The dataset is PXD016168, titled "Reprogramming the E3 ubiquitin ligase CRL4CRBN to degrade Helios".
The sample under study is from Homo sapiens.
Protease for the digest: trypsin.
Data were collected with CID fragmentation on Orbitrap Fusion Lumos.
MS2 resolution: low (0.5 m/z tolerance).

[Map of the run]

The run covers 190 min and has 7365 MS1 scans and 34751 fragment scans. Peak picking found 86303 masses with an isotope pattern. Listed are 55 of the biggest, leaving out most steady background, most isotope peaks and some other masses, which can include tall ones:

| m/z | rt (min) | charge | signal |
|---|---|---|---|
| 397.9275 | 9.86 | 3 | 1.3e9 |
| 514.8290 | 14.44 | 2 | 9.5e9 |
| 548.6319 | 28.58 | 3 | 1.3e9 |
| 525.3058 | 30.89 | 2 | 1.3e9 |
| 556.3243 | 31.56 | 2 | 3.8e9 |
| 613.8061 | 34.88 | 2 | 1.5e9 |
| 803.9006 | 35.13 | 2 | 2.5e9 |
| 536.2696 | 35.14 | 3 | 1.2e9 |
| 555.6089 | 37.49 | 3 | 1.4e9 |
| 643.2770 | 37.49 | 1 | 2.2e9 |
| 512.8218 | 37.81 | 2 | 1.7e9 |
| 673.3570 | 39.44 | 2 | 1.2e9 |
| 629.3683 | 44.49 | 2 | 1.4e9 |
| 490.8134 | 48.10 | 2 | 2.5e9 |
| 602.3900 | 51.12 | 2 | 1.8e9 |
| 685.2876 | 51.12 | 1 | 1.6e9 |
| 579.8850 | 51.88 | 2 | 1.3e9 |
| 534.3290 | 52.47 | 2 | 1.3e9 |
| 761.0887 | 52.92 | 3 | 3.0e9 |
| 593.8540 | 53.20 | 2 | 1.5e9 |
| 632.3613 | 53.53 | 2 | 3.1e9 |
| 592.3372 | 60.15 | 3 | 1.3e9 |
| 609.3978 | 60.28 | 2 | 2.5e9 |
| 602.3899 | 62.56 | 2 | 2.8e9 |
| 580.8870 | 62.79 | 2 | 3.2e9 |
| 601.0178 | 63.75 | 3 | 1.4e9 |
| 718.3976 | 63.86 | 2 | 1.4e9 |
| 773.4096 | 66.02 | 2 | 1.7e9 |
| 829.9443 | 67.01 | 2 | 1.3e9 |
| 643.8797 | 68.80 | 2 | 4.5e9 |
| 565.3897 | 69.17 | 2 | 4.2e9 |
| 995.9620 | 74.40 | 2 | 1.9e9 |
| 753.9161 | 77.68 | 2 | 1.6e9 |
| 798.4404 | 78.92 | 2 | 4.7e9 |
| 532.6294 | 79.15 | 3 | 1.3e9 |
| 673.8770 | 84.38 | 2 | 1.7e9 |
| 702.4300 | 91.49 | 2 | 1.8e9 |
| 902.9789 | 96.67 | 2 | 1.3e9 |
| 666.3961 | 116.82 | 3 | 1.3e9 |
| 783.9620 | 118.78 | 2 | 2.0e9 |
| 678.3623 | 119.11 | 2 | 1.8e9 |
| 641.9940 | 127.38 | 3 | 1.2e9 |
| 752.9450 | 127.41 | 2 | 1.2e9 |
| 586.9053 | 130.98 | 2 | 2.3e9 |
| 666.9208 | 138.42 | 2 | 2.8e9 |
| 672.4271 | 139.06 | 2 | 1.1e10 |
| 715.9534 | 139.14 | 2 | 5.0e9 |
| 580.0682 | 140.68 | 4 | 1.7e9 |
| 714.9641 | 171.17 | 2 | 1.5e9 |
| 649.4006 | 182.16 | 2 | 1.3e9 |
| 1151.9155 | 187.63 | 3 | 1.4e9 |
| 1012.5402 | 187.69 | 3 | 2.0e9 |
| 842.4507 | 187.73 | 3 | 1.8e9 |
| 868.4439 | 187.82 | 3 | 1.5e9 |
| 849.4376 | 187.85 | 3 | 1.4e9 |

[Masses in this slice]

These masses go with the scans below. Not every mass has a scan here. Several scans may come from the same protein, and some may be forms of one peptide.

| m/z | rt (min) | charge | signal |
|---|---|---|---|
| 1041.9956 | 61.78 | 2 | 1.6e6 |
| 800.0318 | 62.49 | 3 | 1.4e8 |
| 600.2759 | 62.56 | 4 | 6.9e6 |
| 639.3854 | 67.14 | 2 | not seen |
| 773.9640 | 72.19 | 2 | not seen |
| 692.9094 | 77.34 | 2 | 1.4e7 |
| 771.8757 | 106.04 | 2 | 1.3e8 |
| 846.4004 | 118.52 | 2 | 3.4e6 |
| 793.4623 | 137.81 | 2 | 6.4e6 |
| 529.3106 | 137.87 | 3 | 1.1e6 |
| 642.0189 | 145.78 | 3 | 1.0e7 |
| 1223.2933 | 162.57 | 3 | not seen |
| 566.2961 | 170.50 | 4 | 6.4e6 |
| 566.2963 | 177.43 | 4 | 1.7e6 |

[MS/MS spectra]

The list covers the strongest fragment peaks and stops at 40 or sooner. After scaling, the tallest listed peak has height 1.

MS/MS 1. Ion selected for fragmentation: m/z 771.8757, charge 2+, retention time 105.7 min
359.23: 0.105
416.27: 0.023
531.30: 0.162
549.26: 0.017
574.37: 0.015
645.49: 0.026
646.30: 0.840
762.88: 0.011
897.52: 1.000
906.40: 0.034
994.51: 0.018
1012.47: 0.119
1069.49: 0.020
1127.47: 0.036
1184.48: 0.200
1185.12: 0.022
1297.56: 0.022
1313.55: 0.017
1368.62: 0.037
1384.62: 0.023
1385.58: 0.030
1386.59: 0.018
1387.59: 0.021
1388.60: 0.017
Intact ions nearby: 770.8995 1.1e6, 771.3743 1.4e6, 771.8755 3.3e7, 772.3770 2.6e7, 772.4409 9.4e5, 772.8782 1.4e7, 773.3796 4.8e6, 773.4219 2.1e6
Proposed peptide: [+229.1629]-WDDPYYDIAR - 0.99
Fragment assignments:
359.23: 0.105 [y3+]
416.27: 0.023 [b1+]
531.30: 0.162 [b2+]
549.26: 0.017 [?]
574.37: 0.015 [?]
645.49: 0.026 [?]
646.30: 0.840 [b3+]
762.88: 0.011 [?]
897.52: 1.000 [y7+]
906.40: 0.034 [b5+]
994.51: 0.018 [y8-H2O+]
1012.47: 0.119 [y8+]
1069.49: 0.020 [b6+]
1127.47: 0.036 [y9+]
1184.48: 0.200 [b7+]
1185.12: 0.022 [?]
1297.56: 0.022 [b8+]
1313.55: 0.017 [?]
1368.62: 0.037 [b9+]
1384.62: 0.023 [?]
1385.58: 0.030 [?]
1386.59: 0.018 [?]
1387.59: 0.021 [?]
1388.60: 0.017 [?]

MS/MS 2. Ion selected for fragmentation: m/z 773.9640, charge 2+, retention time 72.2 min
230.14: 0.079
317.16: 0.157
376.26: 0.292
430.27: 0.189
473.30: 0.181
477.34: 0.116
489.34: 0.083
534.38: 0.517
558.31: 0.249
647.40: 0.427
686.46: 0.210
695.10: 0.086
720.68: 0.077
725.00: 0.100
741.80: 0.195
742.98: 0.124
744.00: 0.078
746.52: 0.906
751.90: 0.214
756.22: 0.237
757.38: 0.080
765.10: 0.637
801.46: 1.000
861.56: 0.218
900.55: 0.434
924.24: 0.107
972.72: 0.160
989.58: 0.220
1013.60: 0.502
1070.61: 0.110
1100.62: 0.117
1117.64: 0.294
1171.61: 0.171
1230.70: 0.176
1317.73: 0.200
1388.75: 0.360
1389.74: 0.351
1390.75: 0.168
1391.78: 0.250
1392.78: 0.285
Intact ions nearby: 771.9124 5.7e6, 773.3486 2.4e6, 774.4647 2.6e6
Proposed peptide: [+229.1629]-SIQQDVLGTK[+229.1629] - 0.99
Fragment assignments:
230.14: 0.079 [?]
317.16: 0.157 [b1+]
376.26: 0.292 [y1+]
430.27: 0.189 [b2+]
473.30: 0.181 [?]
477.34: 0.116 [y2+]
489.34: 0.083 [?]
534.38: 0.517 [y3+]
558.31: 0.249 [b3+]
647.40: 0.427 [y4+]
686.46: 0.210 [b4+]
695.10: 0.086 [?]
720.68: 0.077 [?]
725.00: 0.100 [?]
741.80: 0.195 [?]
742.98: 0.124 [?]
744.00: 0.078 [?]
746.52: 0.906 [y5+]
751.90: 0.214 [?]
756.22: 0.237 [?]
757.38: 0.080 [?]
765.10: 0.637 [prec-H2O++]
801.46: 1.000 [b5+]
861.56: 0.218 [y6+]
900.55: 0.434 [b6+]
924.24: 0.107 [?]
972.72: 0.160 [?]
989.58: 0.220 [y7+]
1013.60: 0.502 [b7+]
1070.61: 0.110 [b8+]
1100.62: 0.117 [y8-NH3+]
1117.64: 0.294 [y8+]
1171.61: 0.171 [b9+]
1230.70: 0.176 [y9+]
1317.73: 0.200 [?]
1388.75: 0.360 [?]
1389.74: 0.351 [?]
1390.75: 0.168 [?]
1391.78: 0.250 [?]
1392.78: 0.285 [?]

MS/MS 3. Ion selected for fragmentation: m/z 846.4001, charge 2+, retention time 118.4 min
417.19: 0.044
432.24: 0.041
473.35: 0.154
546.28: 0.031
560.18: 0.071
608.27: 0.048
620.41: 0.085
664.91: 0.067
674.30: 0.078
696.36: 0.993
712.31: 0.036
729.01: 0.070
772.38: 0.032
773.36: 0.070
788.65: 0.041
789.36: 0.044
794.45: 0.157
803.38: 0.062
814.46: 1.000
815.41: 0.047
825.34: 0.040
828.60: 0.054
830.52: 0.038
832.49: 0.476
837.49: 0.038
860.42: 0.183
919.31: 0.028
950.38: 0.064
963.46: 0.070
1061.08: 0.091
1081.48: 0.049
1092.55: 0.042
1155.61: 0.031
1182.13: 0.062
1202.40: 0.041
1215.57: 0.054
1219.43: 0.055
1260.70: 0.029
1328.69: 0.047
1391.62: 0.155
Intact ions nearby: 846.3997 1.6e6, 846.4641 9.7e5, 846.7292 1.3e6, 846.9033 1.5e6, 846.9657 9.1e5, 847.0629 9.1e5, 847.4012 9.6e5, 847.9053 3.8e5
Proposed peptide: NWPSDEMPDFPK[+229.1629] - 0.99
Fragment assignments:
417.19: 0.044 [?]
432.24: 0.041 [?]
473.35: 0.154 [y2+]
546.28: 0.031 [?]
560.18: 0.071 [?]
608.27: 0.048 [?]
620.41: 0.085 [y3+]
664.91: 0.067 [?]
674.30: 0.078 [?]
696.36: 0.993 [y10++]
712.31: 0.036 [b6-NH3+]
729.01: 0.070 [?]
772.38: 0.032 [?]
773.36: 0.070 [?]
788.65: 0.041 [?]
789.36: 0.044 [y11++]
794.45: 0.157 [?]
803.38: 0.062 [?]
814.46: 1.000 [y5-H2O+]
815.41: 0.047 [?]
825.34: 0.040 [?]
828.60: 0.054 [?]
830.52: 0.038 [?]
832.49: 0.476 [y5+]
837.49: 0.038 [prec-H2O++]
860.42: 0.183 [b7+]
919.31: 0.028 [?]
950.38: 0.064 [?]
963.46: 0.070 [y6+]
1061.08: 0.091 [?]
1081.48: 0.049 [?]
1092.55: 0.042 [y7+]
1155.61: 0.031 [?]
1182.13: 0.062 [?]
1202.40: 0.041 [b10-NH3+]
1215.57: 0.054 [?]
1219.43: 0.055 [b10+]
1260.70: 0.029 [?]
1328.69: 0.047 [?]
1391.62: 0.155 [y10+]

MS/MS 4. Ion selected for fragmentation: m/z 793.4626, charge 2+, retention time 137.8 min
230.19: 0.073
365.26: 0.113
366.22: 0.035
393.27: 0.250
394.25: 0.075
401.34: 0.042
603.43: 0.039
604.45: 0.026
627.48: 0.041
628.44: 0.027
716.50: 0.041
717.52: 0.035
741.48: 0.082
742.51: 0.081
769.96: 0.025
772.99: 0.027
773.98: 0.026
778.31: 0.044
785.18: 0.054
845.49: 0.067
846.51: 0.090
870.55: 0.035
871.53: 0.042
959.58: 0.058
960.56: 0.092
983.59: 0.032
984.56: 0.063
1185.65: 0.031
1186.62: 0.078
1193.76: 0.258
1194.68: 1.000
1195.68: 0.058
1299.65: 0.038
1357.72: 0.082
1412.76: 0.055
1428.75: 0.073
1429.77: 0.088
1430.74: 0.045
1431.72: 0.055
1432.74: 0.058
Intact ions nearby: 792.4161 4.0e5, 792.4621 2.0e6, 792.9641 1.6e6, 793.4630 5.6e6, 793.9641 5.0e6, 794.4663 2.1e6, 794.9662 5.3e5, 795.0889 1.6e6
Proposed peptide: [+229.1629]-YPILENPEILR - 0.99
Fragment assignments:
230.19: 0.073 [?]
365.26: 0.113 [a1+]
366.22: 0.035 [?]
393.27: 0.250 [b1+]
394.25: 0.075 [b1+ isotope]
401.34: 0.042 [y3+]
603.43: 0.039 [b3+]
604.45: 0.026 [?]
627.48: 0.041 [y5+]
628.44: 0.027 [?]
716.50: 0.041 [b4+]
717.52: 0.035 [?]
741.48: 0.082 [y6+]
742.51: 0.081 [?]
769.96: 0.025 [?]
772.99: 0.027 [?]
773.98: 0.026 [?]
778.31: 0.044 [?]
785.18: 0.054 [?]
845.49: 0.067 [b5+]
846.51: 0.090 [?]
870.55: 0.035 [y7+]
871.53: 0.042 [?]
959.58: 0.058 [b6+]
960.56: 0.092 [?]
983.59: 0.032 [y8+]
984.56: 0.063 [?]
1185.65: 0.031 [b8+]
1186.62: 0.078 [?]
1193.76: 0.258 [y10+]
1194.68: 1.000 [?]
1195.68: 0.058 [?]
1299.65: 0.038 [?]
1357.72: 0.082 [?]
1412.76: 0.055 [?]
1428.75: 0.073 [?]
1429.77: 0.088 [?]
1430.74: 0.045 [?]
1431.72: 0.055 [?]
1432.74: 0.058 [?]

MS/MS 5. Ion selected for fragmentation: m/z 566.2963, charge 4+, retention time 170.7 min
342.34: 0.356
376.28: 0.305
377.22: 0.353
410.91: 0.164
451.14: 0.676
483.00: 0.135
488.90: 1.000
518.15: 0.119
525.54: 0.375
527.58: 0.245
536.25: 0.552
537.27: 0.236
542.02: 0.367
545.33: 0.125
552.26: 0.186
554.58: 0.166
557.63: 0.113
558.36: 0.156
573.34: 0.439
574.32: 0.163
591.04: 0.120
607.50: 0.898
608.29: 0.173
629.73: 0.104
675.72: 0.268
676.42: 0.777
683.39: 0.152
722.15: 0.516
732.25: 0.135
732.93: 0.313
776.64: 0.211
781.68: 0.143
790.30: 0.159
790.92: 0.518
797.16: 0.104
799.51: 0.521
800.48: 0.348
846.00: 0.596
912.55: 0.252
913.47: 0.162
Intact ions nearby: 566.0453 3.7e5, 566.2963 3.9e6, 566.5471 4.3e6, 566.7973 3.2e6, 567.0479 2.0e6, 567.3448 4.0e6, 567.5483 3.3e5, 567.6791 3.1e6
Proposed peptide: [+229.1629]-FPVPELHMFDHFC[+57.0215]K[+229.1629] - 0.99
Fragment assignments:
342.34: 0.356 [y3++]
376.28: 0.305 [y1+]
377.22: 0.353 [b1+]
410.91: 0.164 [y4++]
451.14: 0.676 [y8+++]
483.00: 0.135 [?]
488.90: 1.000 [y9+++]
518.15: 0.119 [?]
525.54: 0.375 [b7++]
527.58: 0.245 [b11+++]
536.25: 0.552 [y2+]
537.27: 0.236 [y2+ isotope]
542.02: 0.367 [?]
545.33: 0.125 [a3+]
552.26: 0.186 [?]
554.58: 0.166 [?]
557.63: 0.113 [?]
558.36: 0.156 [?]
573.34: 0.439 [b3+]
574.32: 0.163 [b3+ isotope]
591.04: 0.120 [b8++]
607.50: 0.898 [y7++]
608.29: 0.173 [?]
629.73: 0.104 [b13+++ or y13+++]
675.72: 0.268 [y8++]
676.42: 0.777 [?]
683.39: 0.152 [y3+]
722.15: 0.516 [b10++]
732.25: 0.135 [y9++]
732.93: 0.313 [?]
776.64: 0.211 [?]
781.68: 0.143 [?]
790.30: 0.159 [b11++]
790.92: 0.518 [?]
797.16: 0.104 [y10++]
799.51: 0.521 [b5+]
800.48: 0.348 [b5+ isotope]
846.00: 0.596 [?]
912.55: 0.252 [b6+]
913.47: 0.162 [b6+ isotope]

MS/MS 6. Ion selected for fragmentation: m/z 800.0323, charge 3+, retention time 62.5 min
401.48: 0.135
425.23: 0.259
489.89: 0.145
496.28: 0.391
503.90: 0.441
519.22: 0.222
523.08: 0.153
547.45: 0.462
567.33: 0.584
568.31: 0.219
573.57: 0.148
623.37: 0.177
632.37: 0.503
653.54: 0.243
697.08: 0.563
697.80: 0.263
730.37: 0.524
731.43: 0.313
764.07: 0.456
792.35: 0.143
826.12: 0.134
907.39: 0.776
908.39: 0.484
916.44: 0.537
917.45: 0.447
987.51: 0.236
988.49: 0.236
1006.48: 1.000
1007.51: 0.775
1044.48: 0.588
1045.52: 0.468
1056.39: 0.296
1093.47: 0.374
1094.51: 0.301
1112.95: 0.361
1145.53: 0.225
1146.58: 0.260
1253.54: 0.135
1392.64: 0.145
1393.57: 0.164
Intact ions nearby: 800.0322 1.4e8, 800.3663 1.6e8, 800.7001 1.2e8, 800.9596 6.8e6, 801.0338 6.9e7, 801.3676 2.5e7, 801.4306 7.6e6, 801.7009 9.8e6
Proposed peptide: [+229.1629]-C[+57.0215]ELC[+57.0215]DVSC[+57.0215]TGADAYAAHIR - 0.99
Fragment assignments:
401.48: 0.135 [y7++]
425.23: 0.259 [y3+]
489.89: 0.145 [?]
496.28: 0.391 [y4+]
503.90: 0.441 [b6++]
519.22: 0.222 [b2+]
523.08: 0.153 [y10++]
547.45: 0.462 [?]
567.33: 0.584 [y5+]
568.31: 0.219 [y5+ isotope]
573.57: 0.148 [y11++]
623.37: 0.177 [?]
632.37: 0.503 [b3+]
653.54: 0.243 [y12++]
697.08: 0.563 [y13++]
697.80: 0.263 [?]
730.37: 0.524 [y6+]
731.43: 0.313 [y6+ isotope]
764.07: 0.456 [?]
792.35: 0.143 [b4+]
826.12: 0.134 [b13-H2O++]
907.39: 0.776 [b5+]
908.39: 0.484 [b5+ isotope]
916.44: 0.537 [y8+]
917.45: 0.447 [?]
987.51: 0.236 [y9+]
988.49: 0.236 [b6-H2O+]
1006.48: 1.000 [b6+]
1007.51: 0.775 [b6+ isotope]
1044.48: 0.588 [y10+]
1045.52: 0.468 [y10+ isotope]
1056.39: 0.296 [b17++]
1093.47: 0.374 [b7+]
1094.51: 0.301 [b7+ isotope]
1112.95: 0.361 [b18++]
1145.53: 0.225 [y11+]
1146.58: 0.260 [?]
1253.54: 0.135 [b8+]
1392.64: 0.145 [y13+]
1393.57: 0.164 [b10-H2O+]

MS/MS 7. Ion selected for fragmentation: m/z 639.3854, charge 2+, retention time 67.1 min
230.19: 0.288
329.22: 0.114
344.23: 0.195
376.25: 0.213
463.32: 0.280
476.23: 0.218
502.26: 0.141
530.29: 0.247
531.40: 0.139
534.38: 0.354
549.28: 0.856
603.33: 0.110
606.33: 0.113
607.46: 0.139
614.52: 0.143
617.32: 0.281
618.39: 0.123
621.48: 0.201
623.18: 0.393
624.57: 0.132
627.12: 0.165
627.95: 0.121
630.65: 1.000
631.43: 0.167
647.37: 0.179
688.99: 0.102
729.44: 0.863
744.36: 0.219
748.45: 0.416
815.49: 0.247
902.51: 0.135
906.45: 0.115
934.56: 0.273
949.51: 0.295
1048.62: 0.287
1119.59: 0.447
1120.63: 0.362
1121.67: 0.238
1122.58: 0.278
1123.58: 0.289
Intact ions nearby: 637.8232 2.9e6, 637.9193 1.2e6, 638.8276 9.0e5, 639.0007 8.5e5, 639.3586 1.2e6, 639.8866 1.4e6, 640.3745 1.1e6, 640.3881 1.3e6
Proposed peptide: [+229.1629]-NWTLASK[+229.1629] - 0.99
Fragment assignments:
230.19: 0.288 [?]
329.22: 0.114 [?]
344.23: 0.195 [b1+]
376.25: 0.213 [y1+]
463.32: 0.280 [y2+]
476.23: 0.218 [?]
502.26: 0.141 [a2+]
530.29: 0.247 [b2+]
531.40: 0.139 [?]
534.38: 0.354 [y3+]
549.28: 0.856 [?]
603.33: 0.110 [a3+]
606.33: 0.113 [?]
607.46: 0.139 [?]
614.52: 0.143 [?]
617.32: 0.281 [?]
618.39: 0.123 [?]
621.48: 0.201 [?]
623.18: 0.393 [?]
624.57: 0.132 [?]
627.12: 0.165 [?]
627.95: 0.121 [?]
630.65: 1.000 [prec-H2O++]
631.43: 0.167 [?]
647.37: 0.179 [y4+]
688.99: 0.102 [?]
729.44: 0.863 [?]
744.36: 0.219 [b4+]
748.45: 0.416 [y5+]
815.49: 0.247 [b5+]
902.51: 0.135 [b6+]
906.45: 0.115 [?]
934.56: 0.273 [y6+]
949.51: 0.295 [?]
1048.62: 0.287 [?]
1119.59: 0.447 [?]
1120.63: 0.362 [?]
1121.67: 0.238 [?]
1122.58: 0.278 [?]
1123.58: 0.289 [?]

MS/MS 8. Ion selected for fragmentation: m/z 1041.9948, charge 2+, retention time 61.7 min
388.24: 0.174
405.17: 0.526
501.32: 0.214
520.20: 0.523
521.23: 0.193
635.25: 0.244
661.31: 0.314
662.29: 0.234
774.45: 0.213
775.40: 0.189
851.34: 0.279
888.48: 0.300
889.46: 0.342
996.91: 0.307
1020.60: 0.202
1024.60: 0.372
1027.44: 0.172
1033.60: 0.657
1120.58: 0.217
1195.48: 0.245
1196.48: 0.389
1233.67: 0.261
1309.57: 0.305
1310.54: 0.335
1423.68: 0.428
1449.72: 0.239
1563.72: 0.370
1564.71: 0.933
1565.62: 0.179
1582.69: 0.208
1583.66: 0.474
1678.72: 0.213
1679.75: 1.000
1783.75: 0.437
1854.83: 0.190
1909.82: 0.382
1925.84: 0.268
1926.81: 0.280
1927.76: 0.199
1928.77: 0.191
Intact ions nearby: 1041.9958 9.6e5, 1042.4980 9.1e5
Proposed peptide: [+229.1629]-ASLC[+57.0215]LNGSSLSEDDTER - 0.99
Fragment assignments:
388.24: 0.174 [b2+]
405.17: 0.526 [y3+]
501.32: 0.214 [b3+]
520.20: 0.523 [y4+]
521.23: 0.193 [y4+ isotope]
635.25: 0.244 [y5+]
661.31: 0.314 [b4+]
662.29: 0.234 [?]
774.45: 0.213 [b5+]
775.40: 0.189 [?]
851.34: 0.279 [y7+]
888.48: 0.300 [b6+]
889.46: 0.342 [?]
996.91: 0.307 [?]
1020.60: 0.202 [?]
1024.60: 0.372 [?]
1027.44: 0.172 [?]
1033.60: 0.657 [?]
1120.58: 0.217 [?]
1195.48: 0.245 [y11+]
1196.48: 0.389 [?]
1233.67: 0.261 [?]
1309.57: 0.305 [y12+]
1310.54: 0.335 [?]
1423.68: 0.428 [?]
1449.72: 0.239 [?]
1563.72: 0.370 [b13+]
1564.71: 0.933 [?]
1565.62: 0.179 [?]
1582.69: 0.208 [y14+]
1583.66: 0.474 [?]
1678.72: 0.213 [b14+]
1679.75: 1.000 [?]
1783.75: 0.437 [?]
1854.83: 0.190 [?]
1909.82: 0.382 [?]
1925.84: 0.268 [?]
1926.81: 0.280 [?]
1927.76: 0.199 [?]
1928.77: 0.191 [?]

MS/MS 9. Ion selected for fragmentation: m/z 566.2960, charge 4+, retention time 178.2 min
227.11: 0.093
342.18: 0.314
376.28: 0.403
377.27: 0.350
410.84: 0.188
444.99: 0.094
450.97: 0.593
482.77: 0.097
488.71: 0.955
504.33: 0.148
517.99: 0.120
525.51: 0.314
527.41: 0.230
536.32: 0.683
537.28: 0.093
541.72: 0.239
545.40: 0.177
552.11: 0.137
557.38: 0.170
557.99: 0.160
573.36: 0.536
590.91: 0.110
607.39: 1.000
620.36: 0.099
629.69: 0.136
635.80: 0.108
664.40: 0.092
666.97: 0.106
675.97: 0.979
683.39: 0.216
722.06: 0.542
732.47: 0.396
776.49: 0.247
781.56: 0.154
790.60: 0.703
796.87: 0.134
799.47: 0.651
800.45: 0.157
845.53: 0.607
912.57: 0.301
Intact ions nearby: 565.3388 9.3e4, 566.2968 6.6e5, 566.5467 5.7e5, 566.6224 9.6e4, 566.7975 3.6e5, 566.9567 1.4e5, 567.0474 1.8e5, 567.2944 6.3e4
Same precursor as scan 5, but 7 min later. The peaks in common include that scan's y3++, y4++, y7++, y8++, y8+++, y9++, y9+++ and y10++.
Proposed peptide: [+229.1629]-FPVPELHMFDHFC[+57.0215]K[+229.1629] - 0.99
Fragment assignments:
227.11: 0.093 [?]
342.18: 0.314 [y3++]
376.28: 0.403 [y1+]
377.27: 0.350 [?]
410.84: 0.188 [y4++]
444.99: 0.094 [?]
450.97: 0.593 [y8+++]
482.77: 0.097 [?]
488.71: 0.955 [y9+++]
504.33: 0.148 [?]
517.99: 0.120 [?]
525.51: 0.314 [b7++]
527.41: 0.230 [b11+++]
536.32: 0.683 [y2+]
537.28: 0.093 [y2+ isotope]
541.72: 0.239 [y6++]
545.40: 0.177 [a3+]
552.11: 0.137 [?]
557.38: 0.170 [?]
557.99: 0.160 [?]
573.36: 0.536 [b3+]
590.91: 0.110 [b8++]
607.39: 1.000 [y7++]
620.36: 0.099 [?]
629.69: 0.136 [b13+++ or y13+++]
635.80: 0.108 [?]
664.40: 0.092 [b9++]
666.97: 0.106 [y8-H2O++]
675.97: 0.979 [y8++]
683.39: 0.216 [y3+]
722.06: 0.542 [b10++]
732.47: 0.396 [y9++]
776.49: 0.247 [?]
781.56: 0.154 [b11-H2O++ or b5-H2O+]
790.60: 0.703 [b11++]
796.87: 0.134 [y10++]
799.47: 0.651 [b5+]
800.45: 0.157 [b5+ isotope]
845.53: 0.607 [y11++]
912.57: 0.301 [b6+]

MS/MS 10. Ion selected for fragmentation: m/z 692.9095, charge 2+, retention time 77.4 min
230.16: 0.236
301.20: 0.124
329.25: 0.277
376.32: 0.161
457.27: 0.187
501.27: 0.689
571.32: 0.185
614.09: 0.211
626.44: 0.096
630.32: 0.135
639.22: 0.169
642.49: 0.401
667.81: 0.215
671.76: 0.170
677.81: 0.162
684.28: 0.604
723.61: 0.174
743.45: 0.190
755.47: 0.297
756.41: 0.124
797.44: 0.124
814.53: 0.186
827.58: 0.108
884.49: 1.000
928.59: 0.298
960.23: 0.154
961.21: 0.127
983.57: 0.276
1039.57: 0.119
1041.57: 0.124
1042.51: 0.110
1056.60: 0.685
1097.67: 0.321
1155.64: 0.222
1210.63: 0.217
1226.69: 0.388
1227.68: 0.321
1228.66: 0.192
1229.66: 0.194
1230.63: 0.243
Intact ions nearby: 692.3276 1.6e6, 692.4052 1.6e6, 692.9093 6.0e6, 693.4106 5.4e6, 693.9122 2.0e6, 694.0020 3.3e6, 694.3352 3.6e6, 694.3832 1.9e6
Proposed peptide: [+229.1629]-VQNALEVNLR - 0.99
Fragment assignments:
230.16: 0.236 [?]
301.20: 0.124 [a1+]
329.25: 0.277 [b1+]
376.32: 0.161 [?]
457.27: 0.187 [b2+]
501.27: 0.689 [y4+]
571.32: 0.185 [b3+]
614.09: 0.211 [?]
626.44: 0.096 [?]
630.32: 0.135 [y5+]
639.22: 0.169 [?]
642.49: 0.401 [b4+]
667.81: 0.215 [?]
671.76: 0.170 [?]
677.81: 0.162 [?]
684.28: 0.604 [prec-H2O++]
723.61: 0.174 [?]
743.45: 0.190 [y6+]
755.47: 0.297 [b5+]
756.41: 0.124 [b5+ isotope]
797.44: 0.124 [y7-NH3+]
814.53: 0.186 [y7+]
827.58: 0.108 [?]
884.49: 1.000 [b6+]
928.59: 0.298 [y8+]
960.23: 0.154 [?]
961.21: 0.127 [?]
983.57: 0.276 [b7+]
1039.57: 0.119 [y9-NH3+]
1041.57: 0.124 [?]
1042.51: 0.110 [?]
1056.60: 0.685 [y9+]
1097.67: 0.321 [b8+]
1155.64: 0.222 [?]
1210.63: 0.217 [b9+]
1226.69: 0.388 [?]
1227.68: 0.321 [?]
1228.66: 0.192 [?]
1229.66: 0.194 [?]
1230.63: 0.243 [?]

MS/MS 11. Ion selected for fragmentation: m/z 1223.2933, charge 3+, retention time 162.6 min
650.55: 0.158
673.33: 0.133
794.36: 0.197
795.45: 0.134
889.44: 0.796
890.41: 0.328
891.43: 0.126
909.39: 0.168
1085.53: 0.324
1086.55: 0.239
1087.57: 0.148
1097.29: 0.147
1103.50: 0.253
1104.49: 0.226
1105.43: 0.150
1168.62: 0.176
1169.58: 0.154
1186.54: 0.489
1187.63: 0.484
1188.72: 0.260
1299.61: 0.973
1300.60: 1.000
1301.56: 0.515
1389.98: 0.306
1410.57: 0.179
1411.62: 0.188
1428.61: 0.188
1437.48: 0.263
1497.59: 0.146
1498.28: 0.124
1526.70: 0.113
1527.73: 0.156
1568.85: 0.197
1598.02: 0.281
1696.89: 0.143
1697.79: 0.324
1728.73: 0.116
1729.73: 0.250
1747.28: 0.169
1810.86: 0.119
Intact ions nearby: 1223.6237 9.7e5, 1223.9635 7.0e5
Proposed peptide: [+229.1629]-QDTVSEPVTPASLAALQSDVQPVGHDYVEEVR isolated at M+2 - 0.90
Fragment assignments:
650.55: 0.158 [y11++]
673.33: 0.133 [b4+]
794.36: 0.197 [y6+]
795.45: 0.134 [?]
889.44: 0.796 [b6+]
890.41: 0.328 [b6+ isotope]
891.43: 0.126 [?]
909.39: 0.168 [y7+]
1085.53: 0.324 [b8+]
1086.55: 0.239 [b8+ isotope]
1087.57: 0.148 [?]
1097.29: 0.147 [?]
1103.50: 0.253 [y9+]
1104.49: 0.226 [?]
1105.43: 0.150 [?]
1168.62: 0.176 [b9-H2O+]
1169.58: 0.154 [?]
1186.54: 0.489 [b9+]
1187.63: 0.484 [?]
1188.72: 0.260 [?]
1299.61: 0.973 [y11+]
1300.60: 1.000 [y11+ isotope]
1301.56: 0.515 [?]
1389.98: 0.306 [?]
1410.57: 0.179 [y12-NH3+]
1411.62: 0.188 [y12-NH3+ isotope]
1428.61: 0.188 [?]
1437.48: 0.263 [?]
1497.59: 0.146 [y28++]
1498.28: 0.124 [?]
1526.70: 0.113 [y13+]
1527.73: 0.156 [?]
1568.85: 0.197 [?]
1598.02: 0.281 [?]
1696.89: 0.143 [b15+]
1697.79: 0.324 [?]
1728.73: 0.116 [y15+]
1729.73: 0.250 [?]
1747.28: 0.169 [?]
1810.86: 0.119 [?]

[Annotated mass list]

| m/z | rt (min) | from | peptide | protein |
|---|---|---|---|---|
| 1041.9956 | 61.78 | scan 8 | [+229.1629]-ASLC[+57.0215]LNGSSLSEDDTER | PWWP3A |
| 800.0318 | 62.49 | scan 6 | [+229.1629]-C[+57.0215]ELC[+57.0215]DVSC[+57.0215]TGADAYAAHIR | ZFR |
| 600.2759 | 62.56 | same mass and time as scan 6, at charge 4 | [+229.1629]-C[+57.0215]ELC[+57.0215]DVSC[+57.0215]TGADAYAAHIR | ZFR |
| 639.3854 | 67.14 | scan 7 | [+229.1629]-NWTLASK[+229.1629] | PWWP3A |
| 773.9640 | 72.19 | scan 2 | [+229.1629]-SIQQDVLGTK[+229.1629] | PWWP3A |
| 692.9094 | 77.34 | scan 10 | [+229.1629]-VQNALEVNLR | DMXL1 |
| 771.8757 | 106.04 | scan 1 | [+229.1629]-WDDPYYDIAR | ARHGAP1 |
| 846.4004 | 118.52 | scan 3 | NWPSDEMPDFPK[+229.1629] | ARHGAP1 |
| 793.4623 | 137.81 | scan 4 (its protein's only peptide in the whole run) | [+229.1629]-YPILENPEILR | CCNH (rests on one peptide) |
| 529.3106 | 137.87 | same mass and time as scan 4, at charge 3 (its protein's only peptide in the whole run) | [+229.1629]-YPILENPEILR | CCNH (rests on one peptide) |
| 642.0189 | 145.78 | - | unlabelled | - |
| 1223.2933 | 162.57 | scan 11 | [+229.1629]-QDTVSEPVTPASLAALQSDVQPVGHDYVEEVR isolated at M+2 | ZFR |
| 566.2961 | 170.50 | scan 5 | [+229.1629]-FPVPELHMFDHFC[+57.0215]K[+229.1629] | ZNF592 |
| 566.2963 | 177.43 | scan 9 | [+229.1629]-FPVPELHMFDHFC[+57.0215]K[+229.1629] | ZNF592 |

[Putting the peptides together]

- Scans 1 and 3: 2 peptides of Rho GTPase-activating protein 1 (ARHGAP1, Q07960). These scans cover residues 32-43 and 60-69 of its 439 residues.
- Scans 2, 7 and 8: 3 peptides of PWWP domain-containing DNA repair factor 3A (PWWP3A, Q2TAK8). These scans cover residues 210-216, 225-241 and 523-532 of its 710 residues.
- Scans 6 and 11: 2 peptides of Zinc finger RNA-binding protein (ZFR, Q96KR1). These scans cover residues 384-402 and 542-573 of its 1074 residues.